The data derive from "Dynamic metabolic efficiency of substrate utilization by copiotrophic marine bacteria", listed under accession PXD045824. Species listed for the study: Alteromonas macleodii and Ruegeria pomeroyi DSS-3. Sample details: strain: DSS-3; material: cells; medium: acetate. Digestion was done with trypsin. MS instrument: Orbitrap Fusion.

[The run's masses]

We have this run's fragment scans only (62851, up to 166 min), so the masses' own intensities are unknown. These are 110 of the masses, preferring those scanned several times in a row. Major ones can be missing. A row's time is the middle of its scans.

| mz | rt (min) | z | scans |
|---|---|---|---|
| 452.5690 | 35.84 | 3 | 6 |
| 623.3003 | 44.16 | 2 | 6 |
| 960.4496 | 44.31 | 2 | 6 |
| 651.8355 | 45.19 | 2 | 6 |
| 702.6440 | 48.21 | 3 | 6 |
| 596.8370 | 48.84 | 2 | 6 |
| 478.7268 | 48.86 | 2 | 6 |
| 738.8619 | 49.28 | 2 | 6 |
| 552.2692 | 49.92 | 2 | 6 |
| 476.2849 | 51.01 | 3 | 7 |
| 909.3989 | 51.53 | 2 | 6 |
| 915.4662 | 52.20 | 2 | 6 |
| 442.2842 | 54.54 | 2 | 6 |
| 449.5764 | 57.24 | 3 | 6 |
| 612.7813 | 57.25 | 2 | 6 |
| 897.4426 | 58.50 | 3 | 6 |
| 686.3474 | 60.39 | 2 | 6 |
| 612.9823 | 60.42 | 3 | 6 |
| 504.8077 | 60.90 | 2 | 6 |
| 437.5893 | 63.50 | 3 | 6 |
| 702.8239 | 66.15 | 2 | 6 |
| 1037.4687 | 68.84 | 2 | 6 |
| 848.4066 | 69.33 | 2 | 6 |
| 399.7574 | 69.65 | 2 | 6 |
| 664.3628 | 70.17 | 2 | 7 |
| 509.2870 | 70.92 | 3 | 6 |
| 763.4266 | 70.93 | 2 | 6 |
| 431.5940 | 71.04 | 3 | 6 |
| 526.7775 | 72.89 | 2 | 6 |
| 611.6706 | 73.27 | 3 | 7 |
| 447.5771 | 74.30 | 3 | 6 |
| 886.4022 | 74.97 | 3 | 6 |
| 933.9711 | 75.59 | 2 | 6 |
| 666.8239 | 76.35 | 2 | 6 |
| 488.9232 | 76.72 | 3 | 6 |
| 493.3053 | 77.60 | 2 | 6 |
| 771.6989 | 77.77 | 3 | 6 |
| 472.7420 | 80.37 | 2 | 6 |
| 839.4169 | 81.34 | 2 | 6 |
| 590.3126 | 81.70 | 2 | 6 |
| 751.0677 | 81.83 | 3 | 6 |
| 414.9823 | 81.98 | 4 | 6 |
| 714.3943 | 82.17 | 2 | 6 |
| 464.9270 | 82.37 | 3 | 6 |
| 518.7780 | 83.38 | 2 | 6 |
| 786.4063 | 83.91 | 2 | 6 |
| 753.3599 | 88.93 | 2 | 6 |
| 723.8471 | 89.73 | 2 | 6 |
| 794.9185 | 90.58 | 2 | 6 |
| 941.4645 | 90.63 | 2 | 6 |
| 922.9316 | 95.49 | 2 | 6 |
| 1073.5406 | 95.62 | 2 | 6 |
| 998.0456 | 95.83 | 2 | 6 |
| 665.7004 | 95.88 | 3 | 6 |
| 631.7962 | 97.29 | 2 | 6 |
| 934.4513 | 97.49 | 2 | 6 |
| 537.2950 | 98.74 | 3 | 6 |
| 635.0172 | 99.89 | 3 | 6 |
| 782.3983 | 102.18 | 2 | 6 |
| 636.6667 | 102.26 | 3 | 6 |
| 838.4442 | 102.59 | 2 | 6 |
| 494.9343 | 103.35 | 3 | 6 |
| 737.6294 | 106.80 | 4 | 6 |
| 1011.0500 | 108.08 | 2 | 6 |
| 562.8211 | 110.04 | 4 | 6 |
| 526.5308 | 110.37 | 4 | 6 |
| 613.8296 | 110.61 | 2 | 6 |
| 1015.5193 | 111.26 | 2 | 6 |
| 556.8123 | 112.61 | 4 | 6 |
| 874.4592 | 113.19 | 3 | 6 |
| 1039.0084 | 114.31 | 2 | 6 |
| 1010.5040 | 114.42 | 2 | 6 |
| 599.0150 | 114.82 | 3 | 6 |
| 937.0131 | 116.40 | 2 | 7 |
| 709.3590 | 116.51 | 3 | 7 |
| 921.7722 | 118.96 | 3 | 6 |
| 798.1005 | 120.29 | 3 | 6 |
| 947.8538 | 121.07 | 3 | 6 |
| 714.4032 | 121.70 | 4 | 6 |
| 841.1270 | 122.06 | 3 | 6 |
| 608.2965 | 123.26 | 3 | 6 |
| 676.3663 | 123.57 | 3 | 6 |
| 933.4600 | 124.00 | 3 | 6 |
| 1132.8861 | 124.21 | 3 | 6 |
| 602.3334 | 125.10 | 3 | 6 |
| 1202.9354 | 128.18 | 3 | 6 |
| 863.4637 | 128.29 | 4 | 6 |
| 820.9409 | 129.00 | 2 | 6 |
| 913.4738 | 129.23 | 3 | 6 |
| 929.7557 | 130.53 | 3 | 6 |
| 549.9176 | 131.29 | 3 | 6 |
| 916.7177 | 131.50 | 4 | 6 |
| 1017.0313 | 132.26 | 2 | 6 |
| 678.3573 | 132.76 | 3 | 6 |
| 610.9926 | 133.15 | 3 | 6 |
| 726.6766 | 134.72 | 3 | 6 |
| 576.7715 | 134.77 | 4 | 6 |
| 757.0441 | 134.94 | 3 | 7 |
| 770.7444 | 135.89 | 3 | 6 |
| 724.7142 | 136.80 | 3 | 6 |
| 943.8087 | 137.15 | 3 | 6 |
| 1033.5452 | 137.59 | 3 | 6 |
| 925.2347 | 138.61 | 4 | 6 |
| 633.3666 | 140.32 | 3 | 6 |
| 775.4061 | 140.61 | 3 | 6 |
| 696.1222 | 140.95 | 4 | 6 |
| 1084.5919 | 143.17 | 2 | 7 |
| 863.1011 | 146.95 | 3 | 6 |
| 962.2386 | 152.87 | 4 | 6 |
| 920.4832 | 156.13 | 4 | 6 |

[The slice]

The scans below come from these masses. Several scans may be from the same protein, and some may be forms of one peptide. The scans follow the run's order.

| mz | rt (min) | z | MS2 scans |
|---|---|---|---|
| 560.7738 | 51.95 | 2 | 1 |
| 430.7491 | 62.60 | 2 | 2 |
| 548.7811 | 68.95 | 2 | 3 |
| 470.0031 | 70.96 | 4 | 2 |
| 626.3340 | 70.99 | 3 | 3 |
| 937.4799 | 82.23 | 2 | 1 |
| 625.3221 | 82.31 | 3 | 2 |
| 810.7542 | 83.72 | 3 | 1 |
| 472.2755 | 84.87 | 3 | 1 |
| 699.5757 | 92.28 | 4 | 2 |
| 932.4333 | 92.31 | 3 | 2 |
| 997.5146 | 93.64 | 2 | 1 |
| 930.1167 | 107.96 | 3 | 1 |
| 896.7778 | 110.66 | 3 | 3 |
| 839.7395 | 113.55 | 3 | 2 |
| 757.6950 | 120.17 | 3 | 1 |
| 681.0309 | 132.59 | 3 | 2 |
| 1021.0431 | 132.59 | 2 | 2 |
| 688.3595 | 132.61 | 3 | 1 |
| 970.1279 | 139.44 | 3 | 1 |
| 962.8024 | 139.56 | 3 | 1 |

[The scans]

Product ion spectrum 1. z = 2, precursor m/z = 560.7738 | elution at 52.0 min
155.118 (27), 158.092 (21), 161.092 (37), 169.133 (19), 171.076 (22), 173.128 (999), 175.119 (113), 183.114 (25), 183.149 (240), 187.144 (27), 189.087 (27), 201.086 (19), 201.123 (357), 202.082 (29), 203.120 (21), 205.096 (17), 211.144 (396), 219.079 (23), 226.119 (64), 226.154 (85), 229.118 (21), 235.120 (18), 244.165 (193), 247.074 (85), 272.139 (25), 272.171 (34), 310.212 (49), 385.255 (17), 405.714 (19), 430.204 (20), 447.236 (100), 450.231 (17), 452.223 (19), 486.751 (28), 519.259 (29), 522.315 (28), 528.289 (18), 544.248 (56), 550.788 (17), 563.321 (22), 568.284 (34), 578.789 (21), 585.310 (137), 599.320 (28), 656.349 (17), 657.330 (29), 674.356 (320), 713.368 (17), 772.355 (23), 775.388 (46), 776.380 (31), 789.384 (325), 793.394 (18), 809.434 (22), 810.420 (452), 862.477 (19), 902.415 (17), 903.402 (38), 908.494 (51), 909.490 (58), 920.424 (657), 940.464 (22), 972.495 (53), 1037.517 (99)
Rank 1: TVMDINGTNR
Probability correct: 99%
Next best: none found
Explained peaks: 175.119 -> y1+, 674.356 -> y6+, 789.384 -> y7+, 920.424 -> y8+, 201.123 -> b2+, 158.092 -> y1-NH3+, 430.204 -> y4-NH3+, 544.248 -> y5-NH3+, 656.349 -> y6-H2O+, 657.330 -> y6-NH3+, 772.355 -> y7-NH3+, 902.415 -> y8-H2O+, 903.402 -> y8-NH3+, 183.114 -> b2-H2O+, 173.128 -> a2+, 219.079 -> int(MD-CO), 229.118 -> int(DI), 247.074 -> int(MD)
Apparently also in the isolation window: STSNIHPMASEHLPR, charge 3, m/z 559.61; its peaks: 189.087 -> b2+, 272.171 -> y2+, 385.255 -> y3+, 522.315 -> y4+, 940.464 -> y8+, 1037.517 -> y9+

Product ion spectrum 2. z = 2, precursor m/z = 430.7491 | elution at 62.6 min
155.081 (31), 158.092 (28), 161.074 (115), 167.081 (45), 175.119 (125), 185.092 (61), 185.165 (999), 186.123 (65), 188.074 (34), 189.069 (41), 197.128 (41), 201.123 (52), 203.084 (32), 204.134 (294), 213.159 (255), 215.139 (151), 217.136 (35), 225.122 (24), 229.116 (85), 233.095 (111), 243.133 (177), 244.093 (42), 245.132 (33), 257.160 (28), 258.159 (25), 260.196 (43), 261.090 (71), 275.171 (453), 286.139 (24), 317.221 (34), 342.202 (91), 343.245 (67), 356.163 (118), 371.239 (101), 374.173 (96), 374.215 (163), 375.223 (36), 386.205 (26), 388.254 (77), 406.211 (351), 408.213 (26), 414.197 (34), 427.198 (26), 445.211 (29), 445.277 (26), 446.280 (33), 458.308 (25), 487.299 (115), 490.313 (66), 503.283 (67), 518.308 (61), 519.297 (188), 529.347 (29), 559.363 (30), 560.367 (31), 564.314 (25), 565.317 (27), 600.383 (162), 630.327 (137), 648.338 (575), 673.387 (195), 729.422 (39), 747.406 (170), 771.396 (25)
Rank 1: LVEIMAGK
Probability correct: 99%
Next best: none found
Explained peaks: 204.134 -> y2+, 275.171 -> y3+, 406.211 -> y4+, 519.297 -> y5+, 648.338 -> y6+, 747.406 -> y7+, 213.159 -> b2+, 342.202 -> b3+, 186.123 -> y2-H2O+, 257.160 -> y3-H2O+, 630.327 -> y6-H2O+, 185.165 -> a2+, 201.123 -> int(VE-CO), 203.084 -> int(MA), 215.139 -> int(EI-CO), 217.136 -> int(IM-CO), 225.122 -> int(EI-H2O), 229.116 -> int(VE), 243.133 -> int(EI), 245.132 -> int(IM), 356.163 -> int(EIM-H2O), 374.173 -> int(EIM), 445.211 -> int(EIMA)

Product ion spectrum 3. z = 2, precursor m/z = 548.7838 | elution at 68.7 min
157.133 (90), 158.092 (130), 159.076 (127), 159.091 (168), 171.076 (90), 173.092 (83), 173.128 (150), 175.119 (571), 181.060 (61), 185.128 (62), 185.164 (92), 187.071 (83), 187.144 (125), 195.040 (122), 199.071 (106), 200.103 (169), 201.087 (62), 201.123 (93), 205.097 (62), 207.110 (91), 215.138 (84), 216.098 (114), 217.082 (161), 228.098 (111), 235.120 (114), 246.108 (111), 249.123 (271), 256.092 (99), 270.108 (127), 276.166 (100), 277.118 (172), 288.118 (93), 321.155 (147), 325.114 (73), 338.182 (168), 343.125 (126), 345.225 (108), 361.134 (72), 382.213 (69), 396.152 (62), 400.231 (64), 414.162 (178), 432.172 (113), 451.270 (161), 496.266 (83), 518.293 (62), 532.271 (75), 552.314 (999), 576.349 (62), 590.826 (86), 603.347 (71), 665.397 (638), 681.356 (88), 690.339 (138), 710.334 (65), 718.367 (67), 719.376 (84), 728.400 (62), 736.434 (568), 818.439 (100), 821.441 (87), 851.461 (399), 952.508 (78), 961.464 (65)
Rank 1: SGTDAITLYR
Probability correct: 99%
Next best: none found
Explained peaks: 175.119 -> y1+, 338.182 -> y2+, 451.270 -> y3+, 552.314 -> y4+, 665.397 -> y5+, 736.434 -> y6+, 851.461 -> y7+, 952.508 -> y8+, 246.108 -> b3+, 361.134 -> b4+, 432.172 -> b5+, 158.092 -> y1-NH3+, 321.155 -> y2-NH3+, 496.266 -> y9-H2O++, 228.098 -> b3-H2O+, 343.125 -> b4-H2O+, 414.162 -> b5-H2O+, 157.133 -> int(AI-CO), 159.076 -> int(GT), 185.128 -> int(AI), 187.071 -> int(DA), 187.144 -> int(IT-CO), 199.071 -> int(TD-H2O), 215.138 -> int(IT), 217.082 -> int(TD), 270.108 -> int(TDA-H2O), 288.118 -> int(TDA)

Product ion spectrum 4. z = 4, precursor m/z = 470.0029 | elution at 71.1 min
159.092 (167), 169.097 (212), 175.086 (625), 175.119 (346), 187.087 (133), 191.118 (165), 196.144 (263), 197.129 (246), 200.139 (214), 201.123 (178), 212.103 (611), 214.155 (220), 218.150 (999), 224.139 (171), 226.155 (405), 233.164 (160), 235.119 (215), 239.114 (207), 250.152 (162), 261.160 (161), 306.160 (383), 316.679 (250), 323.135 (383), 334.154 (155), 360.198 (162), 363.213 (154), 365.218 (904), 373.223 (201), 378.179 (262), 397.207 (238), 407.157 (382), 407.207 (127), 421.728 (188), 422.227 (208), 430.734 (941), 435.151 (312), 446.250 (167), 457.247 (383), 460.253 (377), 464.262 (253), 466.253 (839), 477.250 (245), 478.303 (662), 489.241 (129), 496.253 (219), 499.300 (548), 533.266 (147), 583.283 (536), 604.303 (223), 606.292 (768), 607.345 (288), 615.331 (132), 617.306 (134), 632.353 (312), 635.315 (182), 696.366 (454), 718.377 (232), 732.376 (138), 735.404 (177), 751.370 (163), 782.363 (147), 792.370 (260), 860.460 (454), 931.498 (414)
Rank 1: KPHTPALDAPNQELFAK
Probability correct: 99%
Next best: none found
Explained peaks: 218.150 -> y2+, 365.218 -> y3+, 478.303 -> y4+, 607.345 -> y5+, 735.404 -> y6+, 226.155 -> b2+, 363.213 -> b3+, 464.262 -> b4+, 632.353 -> b6+, 316.679 -> b6++, 373.223 -> b7++, 860.460 -> b8+, 430.734 -> b8++, 931.498 -> b9+, 466.253 -> b9++, 200.139 -> y2-H2O+, 201.123 -> y2-NH3+, 718.377 -> y6-NH3+, 446.250 -> b4-H2O+, 421.728 -> b8-H2O++, 457.247 -> b9-H2O++, 169.097 -> int(PA), 212.103 -> int(PN), 233.164 -> int(LF-CO), 235.119 -> int(PH), 239.114 -> int(HT), 261.160 -> int(LF), 397.207 -> int(PALD), 407.207 -> int(HTPA)

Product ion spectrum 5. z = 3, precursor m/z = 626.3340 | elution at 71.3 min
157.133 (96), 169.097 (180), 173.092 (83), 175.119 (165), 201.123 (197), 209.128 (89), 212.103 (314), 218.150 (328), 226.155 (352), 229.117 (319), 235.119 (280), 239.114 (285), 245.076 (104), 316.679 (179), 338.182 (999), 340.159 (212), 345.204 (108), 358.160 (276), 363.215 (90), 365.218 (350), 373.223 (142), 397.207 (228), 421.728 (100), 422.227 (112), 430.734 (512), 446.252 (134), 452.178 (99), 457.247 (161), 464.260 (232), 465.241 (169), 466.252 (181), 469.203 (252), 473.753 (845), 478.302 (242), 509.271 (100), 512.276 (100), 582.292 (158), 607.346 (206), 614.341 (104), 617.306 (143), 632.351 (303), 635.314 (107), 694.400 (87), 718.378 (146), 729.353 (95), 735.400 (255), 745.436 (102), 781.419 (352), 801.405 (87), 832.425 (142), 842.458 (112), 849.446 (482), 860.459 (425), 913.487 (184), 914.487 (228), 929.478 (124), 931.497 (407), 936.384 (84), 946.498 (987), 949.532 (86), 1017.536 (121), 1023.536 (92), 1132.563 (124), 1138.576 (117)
Same neutral mass as scan 4, at another charge and at about the same time. The peaks in common include scan 4's b8++, b9+, b9++, y2+, y3+, y4+, y5+ and y6+.
Rank 1: KPHTPALDAPNQELFAK
Probability correct: 99%
Next best: none found
Explained peaks: 218.150 -> y2+, 365.218 -> y3+, 478.302 -> y4+, 607.346 -> y5+, 735.400 -> y6+, 849.446 -> y7+, 946.498 -> y8+, 473.753 -> y8++, 1017.536 -> y9+, 509.271 -> y9++, 1132.563 -> y10+, 226.155 -> b2+, 363.215 -> b3+, 464.260 -> b4+, 632.351 -> b6+, 316.679 -> b6++, 745.436 -> b7+, 373.223 -> b7++, 860.459 -> b8+, 430.734 -> b8++, 931.497 -> b9+, 466.252 -> b9++, 201.123 -> y2-NH3+, 718.378 -> y6-NH3+, 832.425 -> y7-NH3+, 929.478 -> y8-NH3+, 465.241 -> y8-NH3++, 209.128 -> b2-NH3+, 345.204 -> b3-H2O+, 446.252 -> b4-H2O+, 614.341 -> b6-H2O+, 842.458 -> b8-H2O+, 421.728 -> b8-H2O++, 913.487 -> b9-H2O+, 457.247 -> b9-H2O++, 169.097 -> int(PA), 212.103 -> int(PN), 235.119 -> int(PH), 239.114 -> int(HT), 340.159 -> int(PNQ), 397.207 -> int(PALD), 469.203 -> int(PNQE), 582.292 -> int(PNQEL), 729.353 -> int(PNQELF)
Apparently also in the isolation window: IDELSLKDYR, charge 2, m/z 626.34; its peaks: 175.119 -> y1+, 229.117 -> b2+, 338.182 -> y2+, 358.160 -> b3+, 781.419 -> y6+, 914.487 -> b8+, 1138.576 -> y9+

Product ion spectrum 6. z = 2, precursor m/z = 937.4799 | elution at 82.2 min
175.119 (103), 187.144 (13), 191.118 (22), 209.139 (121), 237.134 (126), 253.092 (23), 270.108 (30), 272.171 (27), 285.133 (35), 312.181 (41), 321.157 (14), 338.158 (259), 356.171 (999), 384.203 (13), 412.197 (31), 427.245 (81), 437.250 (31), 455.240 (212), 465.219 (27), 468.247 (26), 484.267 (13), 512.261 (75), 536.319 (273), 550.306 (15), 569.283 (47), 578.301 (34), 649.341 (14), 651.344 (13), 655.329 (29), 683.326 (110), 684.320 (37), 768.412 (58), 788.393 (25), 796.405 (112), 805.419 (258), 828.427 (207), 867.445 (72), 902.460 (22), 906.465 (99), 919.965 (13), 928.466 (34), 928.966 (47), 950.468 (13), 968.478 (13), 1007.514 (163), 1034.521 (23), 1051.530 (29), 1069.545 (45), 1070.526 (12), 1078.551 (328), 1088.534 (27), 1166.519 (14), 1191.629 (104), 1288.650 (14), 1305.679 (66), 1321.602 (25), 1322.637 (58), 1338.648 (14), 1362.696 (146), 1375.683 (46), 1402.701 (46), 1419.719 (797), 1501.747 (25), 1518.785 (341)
Rank 1: AFHVGGNIATTPGDVVYR
Probability correct: 99%
Next best: none found
Explained peaks: 175.119 -> y1+, 437.250 -> y3+, 536.319 -> y4+, 651.344 -> y5+, 805.419 -> y7+, 906.465 -> y8+, 1007.514 -> y9+, 1078.551 -> y10+, 1191.629 -> y11+, 1305.679 -> y12+, 1362.696 -> y13+, 1419.719 -> y14+, 1518.785 -> y15+, 828.427 -> y16++, 356.171 -> b3+, 455.240 -> b4+, 512.261 -> b5+, 569.283 -> b6+, 683.326 -> b7+, 796.405 -> b8+, 867.445 -> b9+, 1069.545 -> b11+, 1338.648 -> b14+, 321.157 -> y2-NH3+, 788.393 -> y7-NH3+, 1288.650 -> y12-NH3+, 1402.701 -> y14-NH3+, 338.158 -> b3-H2O+, 1051.530 -> b11-H2O+, 191.118 -> a2+, 427.245 -> a4+, 484.267 -> a5+, 655.329 -> a7+, 768.412 -> a8+, 928.466 -> parent-H2O++, 928.966 -> parent-NH3++, 209.139 -> int(HV-CO), 237.134 -> int(HV), 270.108 -> int(PGD), 285.133 -> int(FH), 384.203 -> int(FHV), 468.247 -> int(PGDVV)

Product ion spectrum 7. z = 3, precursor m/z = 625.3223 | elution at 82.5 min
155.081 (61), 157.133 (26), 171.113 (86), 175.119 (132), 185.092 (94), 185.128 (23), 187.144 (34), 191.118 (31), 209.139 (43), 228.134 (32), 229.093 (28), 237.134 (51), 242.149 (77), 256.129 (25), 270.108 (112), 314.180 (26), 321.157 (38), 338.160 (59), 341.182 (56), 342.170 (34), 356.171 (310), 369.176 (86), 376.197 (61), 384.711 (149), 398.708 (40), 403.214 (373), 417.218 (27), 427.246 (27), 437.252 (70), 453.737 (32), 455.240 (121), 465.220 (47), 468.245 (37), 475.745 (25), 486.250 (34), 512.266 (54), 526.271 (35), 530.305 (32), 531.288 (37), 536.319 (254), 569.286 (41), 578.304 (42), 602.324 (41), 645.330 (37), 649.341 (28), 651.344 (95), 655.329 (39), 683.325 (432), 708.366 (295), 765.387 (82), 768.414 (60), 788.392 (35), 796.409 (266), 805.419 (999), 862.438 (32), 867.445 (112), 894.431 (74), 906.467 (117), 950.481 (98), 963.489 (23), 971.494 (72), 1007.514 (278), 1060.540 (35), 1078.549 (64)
Same neutral mass as scan 6, at another charge and at about the same time. The peaks in common include that scan's y1+, y3+, y4+, y5+, y7+, y8+, y9+ and y10+.
Rank 1: AFHVGGNIATTPGDVVYR
Probability correct: 99%
Next best: none found
Explained peaks: 175.119 -> y1+, 437.252 -> y3+, 536.319 -> y4+, 651.344 -> y5+, 708.366 -> y6+, 805.419 -> y7+, 403.214 -> y7++, 906.467 -> y8+, 453.737 -> y8++, 1007.514 -> y9+, 1078.549 -> y10+, 356.171 -> b3+, 455.240 -> b4+, 512.266 -> b5+, 569.286 -> b6+, 683.325 -> b7+, 342.170 -> b7++, 796.409 -> b8+, 398.708 -> b8++, 867.445 -> b9+, 321.157 -> y2-NH3+, 788.392 -> y7-NH3+, 1060.540 -> y10-H2O+, 338.160 -> b3-H2O+, 950.481 -> b10-H2O+, 475.745 -> b10-H2O++, 526.271 -> b11-H2O++, 191.118 -> a2+, 427.246 -> a4+, 655.329 -> a7+, 768.414 -> a8+, 155.081 -> int(PG), 157.133 -> int(IA-CO), 185.128 -> int(IA), 209.139 -> int(HV-CO), 228.134 -> int(NI), 229.093 -> int(GGN), 237.134 -> int(HV), 256.129 -> int(TPG), 270.108 -> int(PGD), 369.176 -> int(PGDV), 468.245 -> int(PGDVV)

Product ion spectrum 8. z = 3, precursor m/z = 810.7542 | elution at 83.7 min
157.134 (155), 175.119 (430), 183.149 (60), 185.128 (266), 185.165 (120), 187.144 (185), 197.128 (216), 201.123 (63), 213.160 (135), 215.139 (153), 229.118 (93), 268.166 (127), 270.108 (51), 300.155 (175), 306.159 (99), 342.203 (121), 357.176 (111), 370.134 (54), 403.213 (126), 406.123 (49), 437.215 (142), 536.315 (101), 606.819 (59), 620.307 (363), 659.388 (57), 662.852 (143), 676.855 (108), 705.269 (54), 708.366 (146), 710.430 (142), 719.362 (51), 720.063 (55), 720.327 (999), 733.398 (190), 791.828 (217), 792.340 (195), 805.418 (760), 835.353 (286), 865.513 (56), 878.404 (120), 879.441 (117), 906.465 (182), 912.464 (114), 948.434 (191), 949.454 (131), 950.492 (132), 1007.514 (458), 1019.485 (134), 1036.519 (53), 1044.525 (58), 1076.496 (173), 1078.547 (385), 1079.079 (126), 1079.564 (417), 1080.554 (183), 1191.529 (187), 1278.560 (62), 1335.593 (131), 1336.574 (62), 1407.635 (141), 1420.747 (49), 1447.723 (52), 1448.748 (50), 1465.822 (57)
Against scan 6, the neutral mass is about 556.30 Da heavier. Shared peaks include scan 6's y1+, y4+, y7+, y8+, y9+ and y10+. Shifted by that mass: scan 6's b3+ to 912.464 (b8+ here).
Rank 1: LADEKAFHVGGNIATTPGDVVYR
Probability correct: 99%
Next best: none found
Explained peaks: 175.119 -> y1+, 536.315 -> y4+, 708.366 -> y6+, 805.418 -> y7+, 403.213 -> y7++, 906.465 -> y8+, 1007.514 -> y9+, 1078.547 -> y10+, 185.128 -> b2+, 300.155 -> b3+, 912.464 -> b8+, 620.307 -> b12++, 676.855 -> b13++, 157.134 -> a2+, 270.108 -> int(PGD), 357.176 -> int(TTPG)

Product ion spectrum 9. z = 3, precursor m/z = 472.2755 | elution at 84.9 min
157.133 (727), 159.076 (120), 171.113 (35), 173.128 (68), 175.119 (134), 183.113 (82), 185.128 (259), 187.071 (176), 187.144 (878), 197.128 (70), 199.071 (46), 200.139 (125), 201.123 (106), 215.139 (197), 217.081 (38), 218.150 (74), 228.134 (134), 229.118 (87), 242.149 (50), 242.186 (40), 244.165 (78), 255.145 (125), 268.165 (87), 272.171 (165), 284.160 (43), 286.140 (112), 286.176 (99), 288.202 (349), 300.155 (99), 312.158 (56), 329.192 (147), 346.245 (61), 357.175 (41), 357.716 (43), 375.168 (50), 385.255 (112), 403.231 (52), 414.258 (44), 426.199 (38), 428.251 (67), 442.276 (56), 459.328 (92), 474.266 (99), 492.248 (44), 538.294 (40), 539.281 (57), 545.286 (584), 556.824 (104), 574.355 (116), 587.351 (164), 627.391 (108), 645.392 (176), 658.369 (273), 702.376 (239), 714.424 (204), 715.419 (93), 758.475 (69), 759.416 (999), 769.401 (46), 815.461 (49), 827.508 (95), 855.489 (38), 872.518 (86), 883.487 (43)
Rank 1: GEIGEVLSGKIPGR isolated at M+3
Probability correct: 85%
Next best: none found
Explained peaks: 175.119 -> y1+, 329.192 -> y3+, 442.276 -> y4+, 627.391 -> y6+, 714.424 -> y7+, 357.716 -> y7++, 827.508 -> y8+, 414.258 -> y8++, 556.824 -> y11++, 187.071 -> b2+, 300.155 -> b3+, 357.175 -> b4+, 159.076 -> a2+

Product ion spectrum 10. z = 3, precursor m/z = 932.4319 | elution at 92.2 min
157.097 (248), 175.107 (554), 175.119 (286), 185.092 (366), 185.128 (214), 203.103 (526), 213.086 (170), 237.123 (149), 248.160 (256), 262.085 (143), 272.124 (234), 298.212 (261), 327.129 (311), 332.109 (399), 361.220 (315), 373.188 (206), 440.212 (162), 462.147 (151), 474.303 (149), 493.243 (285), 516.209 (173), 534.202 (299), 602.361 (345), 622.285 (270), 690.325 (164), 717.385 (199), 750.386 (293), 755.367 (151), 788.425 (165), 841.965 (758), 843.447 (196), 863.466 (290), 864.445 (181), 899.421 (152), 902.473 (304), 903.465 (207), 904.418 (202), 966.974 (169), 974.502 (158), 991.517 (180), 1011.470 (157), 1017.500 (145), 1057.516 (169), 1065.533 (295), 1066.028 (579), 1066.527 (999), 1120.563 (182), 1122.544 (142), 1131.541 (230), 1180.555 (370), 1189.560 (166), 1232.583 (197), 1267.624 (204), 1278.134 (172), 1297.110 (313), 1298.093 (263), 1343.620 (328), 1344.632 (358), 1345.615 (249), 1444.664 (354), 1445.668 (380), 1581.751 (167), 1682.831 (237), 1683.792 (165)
Rank 1: TTSEDMPTHLTGEQFEQLKENMTK
Probability correct: 99%
Next best: none found
Explained peaks: 248.160 -> y2+, 493.243 -> y4+, 622.285 -> y5+, 750.386 -> y6+, 863.466 -> y7+, 991.517 -> y8+, 1120.563 -> y9+, 1267.624 -> y10+, 1581.751 -> y13+, 966.974 -> y16++, 1017.500 -> y17++, 1066.028 -> y18++, 1131.541 -> y19++, 1297.110 -> y22++, 203.103 -> b2+, 534.202 -> b5+, 974.502 -> y8-NH3+, 1057.516 -> y18-NH3++, 1122.544 -> y19-H2O++, 1180.555 -> y20-NH3++, 185.092 -> b2-H2O+, 272.124 -> b3-H2O+, 175.107 -> a2+, 332.109 -> int(SED), 1066.527 -> y18++ isotope

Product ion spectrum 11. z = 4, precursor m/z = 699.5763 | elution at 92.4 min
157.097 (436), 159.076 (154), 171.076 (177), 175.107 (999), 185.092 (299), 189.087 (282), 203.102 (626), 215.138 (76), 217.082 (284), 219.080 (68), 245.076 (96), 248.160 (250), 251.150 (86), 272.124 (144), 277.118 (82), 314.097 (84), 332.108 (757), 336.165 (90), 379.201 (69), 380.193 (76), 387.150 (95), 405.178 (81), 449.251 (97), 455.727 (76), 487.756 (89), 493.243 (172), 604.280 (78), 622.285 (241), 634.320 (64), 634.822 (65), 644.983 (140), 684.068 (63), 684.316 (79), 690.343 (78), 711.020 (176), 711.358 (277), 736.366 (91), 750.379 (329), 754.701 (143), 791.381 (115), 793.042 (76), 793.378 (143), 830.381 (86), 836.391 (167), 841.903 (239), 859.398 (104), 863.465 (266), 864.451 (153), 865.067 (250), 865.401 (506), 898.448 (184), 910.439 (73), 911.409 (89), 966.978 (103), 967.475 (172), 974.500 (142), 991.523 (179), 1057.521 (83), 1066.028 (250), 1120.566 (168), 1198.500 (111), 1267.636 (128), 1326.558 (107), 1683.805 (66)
The same neutral mass as scan 10, at another charge and at about the same time. Shared peaks include that scan's y5+, y6+, y7+, y8+, y9+, y10+, y16++ and y18++.
Rank 1: TTSEDMPTHLTGEQFEQLKENMTK
Probability correct: 99%
Next best: none found
Explained peaks: 248.160 -> y2+, 379.201 -> y3+, 493.243 -> y4+, 622.285 -> y5+, 750.379 -> y6+, 863.465 -> y7+, 991.523 -> y8+, 1120.566 -> y9+, 1267.636 -> y10+, 634.320 -> y10++, 791.381 -> y13++, 841.903 -> y14++, 898.448 -> y15++, 966.978 -> y16++, 644.983 -> y16+++, 1066.028 -> y18++, 711.020 -> y18+++, 754.701 -> y19+++, 793.042 -> y20+++, 865.067 -> y22+++, 203.102 -> b2+, 604.280 -> y5-H2O+, 974.500 -> y8-NH3+, 487.756 -> y8-NH3++, 1057.521 -> y18-NH3++, 185.092 -> b2-H2O+, 272.124 -> b3-H2O+, 175.107 -> a2+, 159.076 -> int(TG), 171.076 -> int(TS-H2O), 189.087 -> int(TS), 215.138 -> int(LT), 217.082 -> int(SE), 245.076 -> int(ED), 251.150 -> int(HL), 277.118 -> int(FE), 314.097 -> int(SED-H2O), 332.108 -> int(SED), 336.165 -> int(PTH), 405.178 -> int(EQF), 449.251 -> int(PTHL), 634.822 -> y10++ isotope, 711.358 -> y18+++ isotope, 793.378 -> y20+++ isotope, 865.401 -> y22+++ isotope, 967.475 -> y16++ isotope

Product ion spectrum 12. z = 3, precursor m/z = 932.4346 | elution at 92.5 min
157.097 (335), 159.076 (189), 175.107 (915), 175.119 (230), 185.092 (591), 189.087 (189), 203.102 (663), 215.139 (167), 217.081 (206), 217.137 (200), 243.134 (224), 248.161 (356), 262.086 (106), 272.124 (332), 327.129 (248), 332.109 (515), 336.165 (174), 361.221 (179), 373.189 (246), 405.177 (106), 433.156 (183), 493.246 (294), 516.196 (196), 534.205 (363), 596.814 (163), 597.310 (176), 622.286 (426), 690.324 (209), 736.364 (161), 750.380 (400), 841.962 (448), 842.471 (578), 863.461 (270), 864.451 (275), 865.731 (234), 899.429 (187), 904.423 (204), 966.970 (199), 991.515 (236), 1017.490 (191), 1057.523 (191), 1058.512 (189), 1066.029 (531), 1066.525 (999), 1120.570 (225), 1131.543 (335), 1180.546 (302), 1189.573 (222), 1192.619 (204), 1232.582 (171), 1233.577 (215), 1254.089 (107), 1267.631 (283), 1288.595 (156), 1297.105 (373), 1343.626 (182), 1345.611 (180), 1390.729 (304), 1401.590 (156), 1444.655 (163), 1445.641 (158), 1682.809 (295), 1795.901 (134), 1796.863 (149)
Same neutral mass as scan 11, at another charge and at about the same time. Shared peaks include scan 11's y5+, y6+, y7+, y8+, y9+, y10+, y16++ and y18++.
Rank 1: TTSEDMPTHLTGEQFEQLKENMTK
Probability correct: 99%
Next best: none found
Explained peaks: 248.161 -> y2+, 493.246 -> y4+, 622.286 -> y5+, 750.380 -> y6+, 863.461 -> y7+, 991.515 -> y8+, 1120.570 -> y9+, 1267.631 -> y10+, 1682.809 -> y14+, 1795.901 -> y15+, 966.970 -> y16++, 1017.490 -> y17++, 1066.029 -> y18++, 1131.543 -> y19++, 1297.105 -> y22++, 203.102 -> b2+, 534.205 -> b5+, 1057.523 -> y18-NH3++, 1180.546 -> y20-NH3++, 1288.595 -> y22-NH3++, 185.092 -> b2-H2O+, 272.124 -> b3-H2O+, 516.196 -> b5-H2O+, 175.107 -> a2+, 159.076 -> int(TG), 189.087 -> int(TS), 215.139 -> int(LT), 217.081 -> int(SE), 332.109 -> int(SED), 336.165 -> int(PTH), 405.177 -> int(EQF), 433.156 -> int(TSED), 1066.525 -> y18++ isotope

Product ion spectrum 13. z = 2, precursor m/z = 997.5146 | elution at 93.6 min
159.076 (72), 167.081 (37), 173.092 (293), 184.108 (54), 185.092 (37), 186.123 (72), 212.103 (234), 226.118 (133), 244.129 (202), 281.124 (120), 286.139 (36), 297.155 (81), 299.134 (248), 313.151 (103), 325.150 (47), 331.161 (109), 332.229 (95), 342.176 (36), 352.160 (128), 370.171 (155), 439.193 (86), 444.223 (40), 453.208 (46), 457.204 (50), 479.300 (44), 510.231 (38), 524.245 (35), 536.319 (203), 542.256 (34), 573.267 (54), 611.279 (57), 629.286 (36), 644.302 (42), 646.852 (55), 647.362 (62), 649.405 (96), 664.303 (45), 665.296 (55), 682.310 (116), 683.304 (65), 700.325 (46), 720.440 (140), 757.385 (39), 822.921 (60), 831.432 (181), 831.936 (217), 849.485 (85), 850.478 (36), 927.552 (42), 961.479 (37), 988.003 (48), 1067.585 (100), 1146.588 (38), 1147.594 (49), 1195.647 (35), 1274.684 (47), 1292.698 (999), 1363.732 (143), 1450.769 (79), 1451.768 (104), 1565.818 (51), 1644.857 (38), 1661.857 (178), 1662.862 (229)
Rank 1: unidentified
Seems to contain ions of: TAASPNSAPQAFEALGFGKK, charge 2, m/z 996.51; its peaks: 173.092 -> b2+, 244.129 -> b3+, 331.161 -> b4+, 332.229 -> y3+, 479.300 -> y4+, 536.319 -> y5+, 542.256 -> b6+, 629.286 -> b7+, 649.405 -> y6+, 700.325 -> b8+, 720.440 -> y7+, 849.485 -> y8+, 1067.585 -> y10+, 1195.647 -> y11+, 1292.698 -> y12+, 1363.732 -> y13+, 1450.769 -> y14+, 1661.857 -> y16+

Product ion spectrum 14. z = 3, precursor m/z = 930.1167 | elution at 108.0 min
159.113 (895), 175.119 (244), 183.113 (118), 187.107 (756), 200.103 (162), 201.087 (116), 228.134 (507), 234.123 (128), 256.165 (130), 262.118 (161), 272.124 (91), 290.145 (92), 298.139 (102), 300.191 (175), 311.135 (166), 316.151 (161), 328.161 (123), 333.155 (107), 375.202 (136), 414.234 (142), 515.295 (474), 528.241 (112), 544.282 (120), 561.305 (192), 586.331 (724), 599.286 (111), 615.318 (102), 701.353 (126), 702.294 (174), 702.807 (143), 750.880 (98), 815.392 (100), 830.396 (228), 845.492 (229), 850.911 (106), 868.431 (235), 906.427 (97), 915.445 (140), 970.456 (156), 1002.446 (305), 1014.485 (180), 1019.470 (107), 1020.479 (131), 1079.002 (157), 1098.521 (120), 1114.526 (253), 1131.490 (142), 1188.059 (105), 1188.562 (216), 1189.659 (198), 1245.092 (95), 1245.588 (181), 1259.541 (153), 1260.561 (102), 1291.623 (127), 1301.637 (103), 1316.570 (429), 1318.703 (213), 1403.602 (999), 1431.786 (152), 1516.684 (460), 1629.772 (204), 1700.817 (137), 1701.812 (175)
Rank 1: SVLNFAEAQQALISGGAEGDEDAPKDR
Probability correct: 99%
Next best: none found
Explained peaks: 175.119 -> y1+, 290.145 -> y2+, 515.295 -> y4+, 586.331 -> y5+, 701.353 -> y6+, 830.396 -> y7+, 1002.446 -> y9+, 1131.490 -> y10+, 1259.541 -> y12+, 1316.570 -> y13+, 1403.602 -> y14+, 702.294 -> y14++, 1516.684 -> y15+, 1629.772 -> y16+, 815.392 -> y16++, 1700.817 -> y17+, 850.911 -> y17++, 1014.485 -> y20++, 1079.002 -> y21++, 1114.526 -> y22++, 1188.059 -> y23++, 1245.092 -> y24++, 1301.637 -> y25++, 187.107 -> b2+, 300.191 -> b3+, 414.234 -> b4+, 561.305 -> b5+, 906.427 -> y18-NH3++, 970.456 -> y19-NH3++, 544.282 -> b5-NH3+, 615.318 -> b6-NH3+, 159.113 -> a2+, 200.103 -> int(AQ), 201.087 -> int(AE), 228.134 -> int(LN), 234.123 -> int(NF-CO), 262.118 -> int(NF), 272.124 -> int(AEA), 328.161 -> int(AQQ), 333.155 -> int(NFA), 375.202 -> int(LNF), 1188.562 -> y23++ isotope, 1245.588 -> y24++ isotope, 1701.812 -> y17+ isotope

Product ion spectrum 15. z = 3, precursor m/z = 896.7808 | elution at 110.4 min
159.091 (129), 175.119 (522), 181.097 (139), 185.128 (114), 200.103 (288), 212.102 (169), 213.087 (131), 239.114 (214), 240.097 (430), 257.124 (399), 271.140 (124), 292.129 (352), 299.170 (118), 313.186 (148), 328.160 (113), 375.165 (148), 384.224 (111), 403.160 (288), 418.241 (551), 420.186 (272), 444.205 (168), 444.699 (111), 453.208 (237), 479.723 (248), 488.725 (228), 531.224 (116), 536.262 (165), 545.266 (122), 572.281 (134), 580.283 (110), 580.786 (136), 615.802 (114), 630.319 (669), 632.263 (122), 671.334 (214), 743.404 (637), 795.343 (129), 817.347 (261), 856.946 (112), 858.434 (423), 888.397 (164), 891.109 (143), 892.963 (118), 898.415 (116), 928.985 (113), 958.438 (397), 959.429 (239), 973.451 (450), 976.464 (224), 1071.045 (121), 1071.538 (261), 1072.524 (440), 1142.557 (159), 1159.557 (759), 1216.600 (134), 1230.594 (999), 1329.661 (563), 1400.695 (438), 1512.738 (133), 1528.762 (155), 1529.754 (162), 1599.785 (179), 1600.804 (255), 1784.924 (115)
Rank 1: QQYQTNAAALAQAVASVDDLPDKDR
Probability correct: 99%
Next best: none found
Explained peaks: 175.119 -> y1+, 418.241 -> y3+, 630.319 -> y5+, 743.404 -> y6+, 858.434 -> y7+, 973.451 -> y8+, 1072.524 -> y9+, 1159.557 -> y10+, 580.283 -> y10++, 1230.594 -> y11+, 615.802 -> y11++, 1329.661 -> y12+, 1400.695 -> y13+, 1528.762 -> y14+, 1599.785 -> y15+, 856.946 -> y16++, 1071.045 -> y21++, 1216.600 -> y23++, 257.124 -> b2+, 420.186 -> b3+, 1529.754 -> b15+, 239.114 -> b2-H2O+, 240.097 -> b2-NH3+, 403.160 -> b3-NH3+, 531.224 -> b4-NH3+, 632.263 -> b5-NH3+, 817.347 -> b7-NH3+, 958.438 -> b9-H2O+, 959.429 -> b9-NH3+, 1142.557 -> b11-H2O+, 1512.738 -> b15-NH3+, 891.109 -> parent-NH3+++, 185.128 -> int(AL), 200.103 -> int(AQ), 213.087 -> int(PD), 271.140 -> int(AQA), 292.129 -> int(QY), 299.170 -> int(QAV), 313.186 -> int(LAQ), 328.160 -> int(NAAA), 384.224 -> int(ALAQ), 580.786 -> y10++ isotope, 1071.538 -> y21++ isotope

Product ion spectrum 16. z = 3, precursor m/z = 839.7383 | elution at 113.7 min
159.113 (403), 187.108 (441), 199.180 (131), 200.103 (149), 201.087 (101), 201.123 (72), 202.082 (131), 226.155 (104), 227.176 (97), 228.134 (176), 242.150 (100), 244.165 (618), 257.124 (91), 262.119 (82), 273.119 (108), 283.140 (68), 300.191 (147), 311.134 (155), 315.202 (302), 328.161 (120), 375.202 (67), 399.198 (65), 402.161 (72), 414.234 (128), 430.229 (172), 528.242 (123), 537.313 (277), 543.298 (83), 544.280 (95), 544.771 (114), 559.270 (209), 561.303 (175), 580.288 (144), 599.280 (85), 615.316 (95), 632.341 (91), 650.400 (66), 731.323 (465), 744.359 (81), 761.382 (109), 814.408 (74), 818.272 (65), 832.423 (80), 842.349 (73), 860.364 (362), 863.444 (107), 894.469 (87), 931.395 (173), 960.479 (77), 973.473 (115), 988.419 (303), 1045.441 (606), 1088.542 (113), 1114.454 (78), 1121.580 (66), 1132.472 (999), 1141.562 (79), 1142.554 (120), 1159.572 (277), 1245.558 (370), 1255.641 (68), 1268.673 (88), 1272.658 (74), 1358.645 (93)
Compared with scan 14, the neutral mass is about 271.14 Da lighter. Shared peaks include that scan's b2+, b3+, b4+ and b5+. Shifted by that mass: scan 14's y4+ to 244.165 (y2+ here), y5+ to 315.202 (y3+ here), y6+ to 430.229 (y4+ here), y7+ to 559.270 (y5+ here), y9+ to 731.323 (y7+ here).
Rank 1: SVLNFAEAQQALISGGAEGDEDAPK
Probability correct: 99%
Next best: none found
Explained peaks: 244.165 -> y2+, 315.202 -> y3+, 430.229 -> y4+, 559.270 -> y5+, 731.323 -> y7+, 860.364 -> y8+, 931.395 -> y9+, 988.419 -> y10+, 1045.441 -> y11+, 1132.472 -> y12+, 1245.558 -> y13+, 1358.645 -> y14+, 187.108 -> b2+, 300.191 -> b3+, 414.234 -> b4+, 561.303 -> b5+, 632.341 -> b6+, 761.382 -> b7+, 832.423 -> b8+, 960.479 -> b9+, 1088.542 -> b10+, 1159.572 -> b11+, 1272.658 -> b12+, 226.155 -> y2-H2O+, 842.349 -> y8-H2O+, 1114.454 -> y12-H2O+, 544.280 -> b5-NH3+, 615.316 -> b6-NH3+, 744.359 -> b7-NH3+, 814.408 -> b8-H2O+, 1141.562 -> b11-H2O+, 1142.554 -> b11-NH3+, 1255.641 -> b12-NH3+, 159.113 -> a2+, 199.180 -> int(LI-CO), 200.103 -> int(AQ), 201.087 -> int(AE), 201.123 -> int(IS), 202.082 -> int(SGG), 227.176 -> int(LI), 228.134 -> int(LN), 257.124 -> int(QQ), 262.119 -> int(NF), 273.119 -> int(SGGA), 328.161 -> int(AQQ), 375.202 -> int(LNF), 399.198 -> int(AQQA)

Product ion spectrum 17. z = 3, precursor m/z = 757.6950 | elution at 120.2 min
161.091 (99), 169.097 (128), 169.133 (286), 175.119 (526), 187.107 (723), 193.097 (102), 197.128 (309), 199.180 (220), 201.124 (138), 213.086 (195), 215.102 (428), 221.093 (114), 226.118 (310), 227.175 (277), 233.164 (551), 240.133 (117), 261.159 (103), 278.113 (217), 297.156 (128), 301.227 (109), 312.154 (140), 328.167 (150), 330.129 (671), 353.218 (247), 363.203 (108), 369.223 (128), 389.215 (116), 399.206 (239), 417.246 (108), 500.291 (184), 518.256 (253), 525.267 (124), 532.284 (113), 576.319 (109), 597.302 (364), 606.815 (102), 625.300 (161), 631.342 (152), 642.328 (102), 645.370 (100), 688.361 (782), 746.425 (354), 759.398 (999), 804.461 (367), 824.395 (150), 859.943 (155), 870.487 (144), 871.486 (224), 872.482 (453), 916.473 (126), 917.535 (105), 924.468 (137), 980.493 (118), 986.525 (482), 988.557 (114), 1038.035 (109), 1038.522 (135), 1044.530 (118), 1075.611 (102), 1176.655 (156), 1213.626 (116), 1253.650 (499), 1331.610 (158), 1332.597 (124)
Rank 1: DVDVPVMAITC[+57.0215]ETDHIAAWK
Probability correct: 60%
Next best: none found
Explained peaks: 363.203 -> y6++, 1331.610 -> y11+, 215.102 -> b2+, 330.129 -> b3+, 924.468 -> y8-NH3+, 187.107 -> a2+
Apparently also in the isolation window: ISEVLDKLDEALAPQLYPPR, charge 3, m/z 756.41; its peaks: 175.119 -> y1+, 201.124 -> b2+, 369.223 -> y3+, 532.284 -> y4+, 645.370 -> y5+, 870.487 -> y7+, 1213.626 -> b11+

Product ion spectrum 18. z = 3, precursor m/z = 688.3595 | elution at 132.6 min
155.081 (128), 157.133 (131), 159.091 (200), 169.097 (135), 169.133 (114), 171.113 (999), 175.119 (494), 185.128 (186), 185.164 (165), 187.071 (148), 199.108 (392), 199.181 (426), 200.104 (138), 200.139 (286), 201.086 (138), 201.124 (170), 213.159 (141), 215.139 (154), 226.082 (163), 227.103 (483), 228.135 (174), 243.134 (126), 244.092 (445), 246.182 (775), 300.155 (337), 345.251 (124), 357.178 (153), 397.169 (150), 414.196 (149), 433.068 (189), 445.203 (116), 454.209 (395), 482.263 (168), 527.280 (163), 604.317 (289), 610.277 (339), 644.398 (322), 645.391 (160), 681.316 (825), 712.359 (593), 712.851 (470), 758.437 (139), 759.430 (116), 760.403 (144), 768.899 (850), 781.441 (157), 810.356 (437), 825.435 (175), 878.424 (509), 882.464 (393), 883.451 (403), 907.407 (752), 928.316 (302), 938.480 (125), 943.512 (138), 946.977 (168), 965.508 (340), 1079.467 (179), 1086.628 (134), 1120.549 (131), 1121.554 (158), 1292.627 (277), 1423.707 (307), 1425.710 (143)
Rank 1: GLENLITDLEANNGELVVK + a sodium ion in place of a proton (+21.982 Da) (site open)
Probability correct: 90%
Next best: none found
Explained peaks: 246.182 -> y2+, 345.251 -> y3+, 644.398 -> y6+, 758.437 -> y7+, 943.512 -> y9+, 604.317 -> y11++, 1423.707 -> y13+, 712.359 -> y13++, 768.899 -> y14++, 825.435 -> y15++, 882.464 -> y16++, 946.977 -> y17++, 171.113 -> b2+, 300.155 -> b3+, 414.196 -> b4+, 527.280 -> b5+, 1120.549 -> b10+, 938.480 -> y17-NH3++, 397.169 -> b4-NH3+, 357.178 -> int(LEN), 1121.554 -> b10+ isotope

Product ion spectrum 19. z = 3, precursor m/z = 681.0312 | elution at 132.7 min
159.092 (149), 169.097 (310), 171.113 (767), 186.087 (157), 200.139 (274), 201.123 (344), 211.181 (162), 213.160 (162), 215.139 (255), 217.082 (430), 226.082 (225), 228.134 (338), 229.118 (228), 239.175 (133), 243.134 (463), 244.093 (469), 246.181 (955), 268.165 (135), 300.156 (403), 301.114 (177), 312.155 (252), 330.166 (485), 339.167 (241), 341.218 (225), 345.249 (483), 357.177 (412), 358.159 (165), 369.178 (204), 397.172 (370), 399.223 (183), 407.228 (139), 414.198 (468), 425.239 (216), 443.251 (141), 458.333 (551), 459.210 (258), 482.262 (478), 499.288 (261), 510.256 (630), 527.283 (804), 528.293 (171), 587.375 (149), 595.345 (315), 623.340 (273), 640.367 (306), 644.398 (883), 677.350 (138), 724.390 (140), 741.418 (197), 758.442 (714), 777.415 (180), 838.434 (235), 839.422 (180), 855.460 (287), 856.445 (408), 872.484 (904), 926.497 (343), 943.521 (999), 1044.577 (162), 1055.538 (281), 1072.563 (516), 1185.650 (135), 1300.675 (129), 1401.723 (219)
Relative to scan 18, the neutral mass is about 21.98 Da lighter. Recurring here: scan 18's b3+, b4+, b5+, y2+, y3+, y6+, y7+ and y9+. Moved by the same mass: scan 18's y13+ to 1401.723.
Rank 1: GLENLITDLEANNGELVVK
Probability correct: 99%
Next best: none found
Explained peaks: 246.181 -> y2+, 345.249 -> y3+, 458.333 -> y4+, 587.375 -> y5+, 644.398 -> y6+, 758.442 -> y7+, 872.484 -> y8+, 943.521 -> y9+, 1072.563 -> y10+, 1185.650 -> y11+, 1300.675 -> y12+, 1401.723 -> y13+, 171.113 -> b2+, 300.156 -> b3+, 414.198 -> b4+, 527.283 -> b5+, 640.367 -> b6+, 741.418 -> b7+, 856.445 -> b8+, 855.460 -> y8-NH3+, 926.497 -> y9-NH3+, 1055.538 -> y10-NH3+, 397.172 -> b4-NH3+, 510.256 -> b5-NH3+, 623.340 -> b6-NH3+, 724.390 -> b7-NH3+, 838.434 -> b8-H2O+, 839.422 -> b8-NH3+, 499.288 -> a5+, 186.087 -> int(AN), 200.139 -> int(NL-CO), 201.123 -> int(DL-CO), 213.160 -> int(LV), 215.139 -> int(IT), 217.082 -> int(TD), 226.082 -> int(EN-H2O), 228.134 -> int(NL), 229.118 -> int(DL), 243.134 -> int(LE), 244.093 -> int(EN), 301.114 -> int(NGE), 312.155 -> int(ITD-H2O), 330.166 -> int(ITD), 339.167 -> int(LEN-H2O), 341.218 -> int(NLI), 357.177 -> int(LEN), 358.159 -> int(DLE), 399.223 -> int(GELV), 443.251 -> int(LITD), 459.210 -> int(TDLE)

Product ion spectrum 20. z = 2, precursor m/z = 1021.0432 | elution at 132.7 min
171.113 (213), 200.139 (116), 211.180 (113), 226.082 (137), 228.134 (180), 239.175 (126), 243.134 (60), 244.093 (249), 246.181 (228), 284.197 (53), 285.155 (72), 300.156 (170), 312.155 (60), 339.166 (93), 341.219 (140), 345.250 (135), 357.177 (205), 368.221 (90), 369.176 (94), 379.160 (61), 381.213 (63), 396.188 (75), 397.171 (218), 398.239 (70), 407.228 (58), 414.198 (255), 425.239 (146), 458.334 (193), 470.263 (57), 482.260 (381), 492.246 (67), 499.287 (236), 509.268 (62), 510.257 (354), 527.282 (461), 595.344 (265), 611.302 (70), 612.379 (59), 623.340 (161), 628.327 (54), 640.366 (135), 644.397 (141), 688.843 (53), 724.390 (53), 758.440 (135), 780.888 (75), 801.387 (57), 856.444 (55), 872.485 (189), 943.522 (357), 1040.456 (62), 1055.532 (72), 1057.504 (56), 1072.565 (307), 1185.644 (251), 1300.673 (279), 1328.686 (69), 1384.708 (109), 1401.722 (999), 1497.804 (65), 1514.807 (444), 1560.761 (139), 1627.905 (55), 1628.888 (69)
Same neutral mass as scan 19, at another charge and at about the same time. Shared peaks include that scan's y6+, y7+, y8+, y9+, y10+, y11+, y12+ and y13+.
Rank 1: GLENLITDLEANNGELVVK
Probability correct: 99%
Next best: none found
Explained peaks: 246.181 -> y2+, 345.250 -> y3+, 458.334 -> y4+, 644.397 -> y6+, 758.440 -> y7+, 872.485 -> y8+, 943.522 -> y9+, 1072.565 -> y10+, 1185.644 -> y11+, 1300.673 -> y12+, 1401.722 -> y13+, 1514.807 -> y14+, 171.113 -> b2+, 300.156 -> b3+, 414.198 -> b4+, 527.282 -> b5+, 640.366 -> b6+, 856.444 -> b8+, 1055.532 -> y10-NH3+, 396.188 -> b4-H2O+, 397.171 -> b4-NH3+, 509.268 -> b5-H2O+, 510.257 -> b5-NH3+, 623.340 -> b6-NH3+, 724.390 -> b7-NH3+, 499.287 -> a5+, 200.139 -> int(NL-CO), 226.082 -> int(EN-H2O), 228.134 -> int(NL), 243.134 -> int(LE), 244.093 -> int(EN), 339.166 -> int(LEN-H2O), 341.219 -> int(NLI), 357.177 -> int(LEN), 470.263 -> int(LENL)

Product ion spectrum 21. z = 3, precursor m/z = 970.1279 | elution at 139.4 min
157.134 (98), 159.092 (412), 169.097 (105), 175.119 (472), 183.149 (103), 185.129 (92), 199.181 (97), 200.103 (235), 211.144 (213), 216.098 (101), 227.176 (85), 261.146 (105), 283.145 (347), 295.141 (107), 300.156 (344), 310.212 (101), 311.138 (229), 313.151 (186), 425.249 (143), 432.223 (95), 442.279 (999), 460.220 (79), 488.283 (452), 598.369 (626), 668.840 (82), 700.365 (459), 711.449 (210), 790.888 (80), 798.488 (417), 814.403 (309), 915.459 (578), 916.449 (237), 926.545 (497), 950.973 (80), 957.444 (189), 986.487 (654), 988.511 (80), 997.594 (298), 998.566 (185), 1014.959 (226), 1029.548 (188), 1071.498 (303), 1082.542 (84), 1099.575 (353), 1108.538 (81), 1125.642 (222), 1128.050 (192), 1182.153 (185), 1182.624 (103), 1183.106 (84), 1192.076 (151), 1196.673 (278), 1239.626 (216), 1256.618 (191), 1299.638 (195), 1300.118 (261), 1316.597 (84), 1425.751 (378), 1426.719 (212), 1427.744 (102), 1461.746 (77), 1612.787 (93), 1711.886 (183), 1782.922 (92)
Rank 1: no peptide assigned

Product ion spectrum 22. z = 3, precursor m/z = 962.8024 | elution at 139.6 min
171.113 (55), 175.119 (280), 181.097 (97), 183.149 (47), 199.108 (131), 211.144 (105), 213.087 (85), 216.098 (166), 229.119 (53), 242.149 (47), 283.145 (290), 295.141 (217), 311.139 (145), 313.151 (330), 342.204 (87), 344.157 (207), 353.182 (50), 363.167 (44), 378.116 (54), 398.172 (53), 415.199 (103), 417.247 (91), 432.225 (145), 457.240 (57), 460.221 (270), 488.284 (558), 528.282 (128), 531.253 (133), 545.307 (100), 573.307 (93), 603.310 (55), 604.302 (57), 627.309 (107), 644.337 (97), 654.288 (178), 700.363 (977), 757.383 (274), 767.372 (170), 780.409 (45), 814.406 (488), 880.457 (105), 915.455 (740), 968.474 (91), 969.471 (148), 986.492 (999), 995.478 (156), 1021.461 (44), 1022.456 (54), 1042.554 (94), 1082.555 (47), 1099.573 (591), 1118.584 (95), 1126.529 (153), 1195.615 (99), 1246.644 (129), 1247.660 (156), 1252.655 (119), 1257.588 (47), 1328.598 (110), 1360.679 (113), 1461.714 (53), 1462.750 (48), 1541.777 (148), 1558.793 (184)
Rank 1: YFSQQIIDMMAPTNFLATNPDALER
Probability correct: 90%
Next best: none found
Explained peaks: 175.119 -> y1+, 417.247 -> y3+, 488.284 -> y4+, 603.310 -> y5+, 700.363 -> y6+, 814.406 -> y7+, 915.455 -> y8+, 986.492 -> y9+, 1099.573 -> y10+, 1246.644 -> y11+, 1360.679 -> y12+, 1558.793 -> y14+, 311.139 -> b2+, 398.172 -> b3+, 654.288 -> b5+, 767.372 -> b6+, 880.457 -> b7+, 995.478 -> b8+, 1126.529 -> b9+, 1328.598 -> b11+, 968.474 -> y9-H2O+, 969.471 -> y9-NH3+, 1082.555 -> y10-NH3+, 283.145 -> a2+, 171.113 -> int(PT-CO), 181.097 -> int(PT-H2O), 199.108 -> int(PT), 213.087 -> int(PD), 216.098 -> int(SQ), 229.119 -> int(ID), 242.149 -> int(QI), 295.141 -> int(PTN-H2O), 313.151 -> int(PTN), 342.204 -> int(IID), 344.157 -> int(SQQ), 363.167 -> int(FSQ), 378.116 -> int(DMM), 457.240 -> int(SQQI), 460.221 -> int(PTNF), 573.307 -> int(PTNFL), 644.337 -> int(PTNFLA)

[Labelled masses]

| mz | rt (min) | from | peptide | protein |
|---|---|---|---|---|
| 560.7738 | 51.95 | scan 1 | TVMDINGTNR | Ornithine cyclodeaminase/mu-crystallin family protein (Q5LLT9) |
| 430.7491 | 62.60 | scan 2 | LVEIMAGK | phaC |
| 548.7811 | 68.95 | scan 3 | SGTDAITLYR | Ornithine cyclodeaminase/mu-crystallin family protein (Q5LLT9) |
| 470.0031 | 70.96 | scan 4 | KPHTPALDAPNQELFAK | phaC |
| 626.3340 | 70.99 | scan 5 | KPHTPALDAPNQELFAK | phaC |
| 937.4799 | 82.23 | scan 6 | AFHVGGNIATTPGDVVYR | phaC |
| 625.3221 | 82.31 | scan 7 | AFHVGGNIATTPGDVVYR | phaC |
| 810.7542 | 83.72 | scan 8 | LADEKAFHVGGNIATTPGDVVYR | phaC |
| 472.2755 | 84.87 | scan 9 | GEIGEVLSGKIPGR isolated at M+3 | Ornithine cyclodeaminase/mu-crystallin family protein (Q5LLT9) |
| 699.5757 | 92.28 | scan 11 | TTSEDMPTHLTGEQFEQLKENMTK | phaC |
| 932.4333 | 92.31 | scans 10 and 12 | TTSEDMPTHLTGEQFEQLKENMTK | phaC |
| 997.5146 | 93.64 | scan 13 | not assigned | - |
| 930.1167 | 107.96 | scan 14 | SVLNFAEAQQALISGGAEGDEDAPKDR | phaC |
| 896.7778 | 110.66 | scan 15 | QQYQTNAAALAQAVASVDDLPDKDR | phaC |
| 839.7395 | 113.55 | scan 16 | SVLNFAEAQQALISGGAEGDEDAPK | phaC |
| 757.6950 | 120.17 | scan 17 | DVDVPVMAITC[+57.0215]ETDHIAAWK (uncertain) | phaC, if the peptide is right |
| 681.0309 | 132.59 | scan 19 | GLENLITDLEANNGELVVK | phaC |
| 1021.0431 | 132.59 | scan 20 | GLENLITDLEANNGELVVK | phaC |
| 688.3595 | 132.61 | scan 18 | GLENLITDLEANNGELVVK with a sodium ion in place of a proton (+21.982 Da) (unlocalised) | phaC |
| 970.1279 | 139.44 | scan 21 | not assigned | - |
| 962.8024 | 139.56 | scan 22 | YFSQQIIDMMAPTNFLATNPDALER | phaC |

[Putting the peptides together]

- Scans 1, 3 and 9: 3 peptides of Ornithine cyclodeaminase/mu-crystallin family protein (SPO3832, Q5LLT9). These scans cover residues 40-49 and 272-295 of its 315 residues.
- Scans 2, 4, 5, 6, 7, 8, 10, 11, 12, 14, 15, 16, 18, 19, 20 and 22: 10 peptides of Poly(3-hydroxyalkanoate) polymerase (phaC, Q5LTW8). These scans cover residues 2-25, 33-57, 84-110, 128-152, 157-181 and 193-234 of its 600 residues. Scan 17 may belong here too.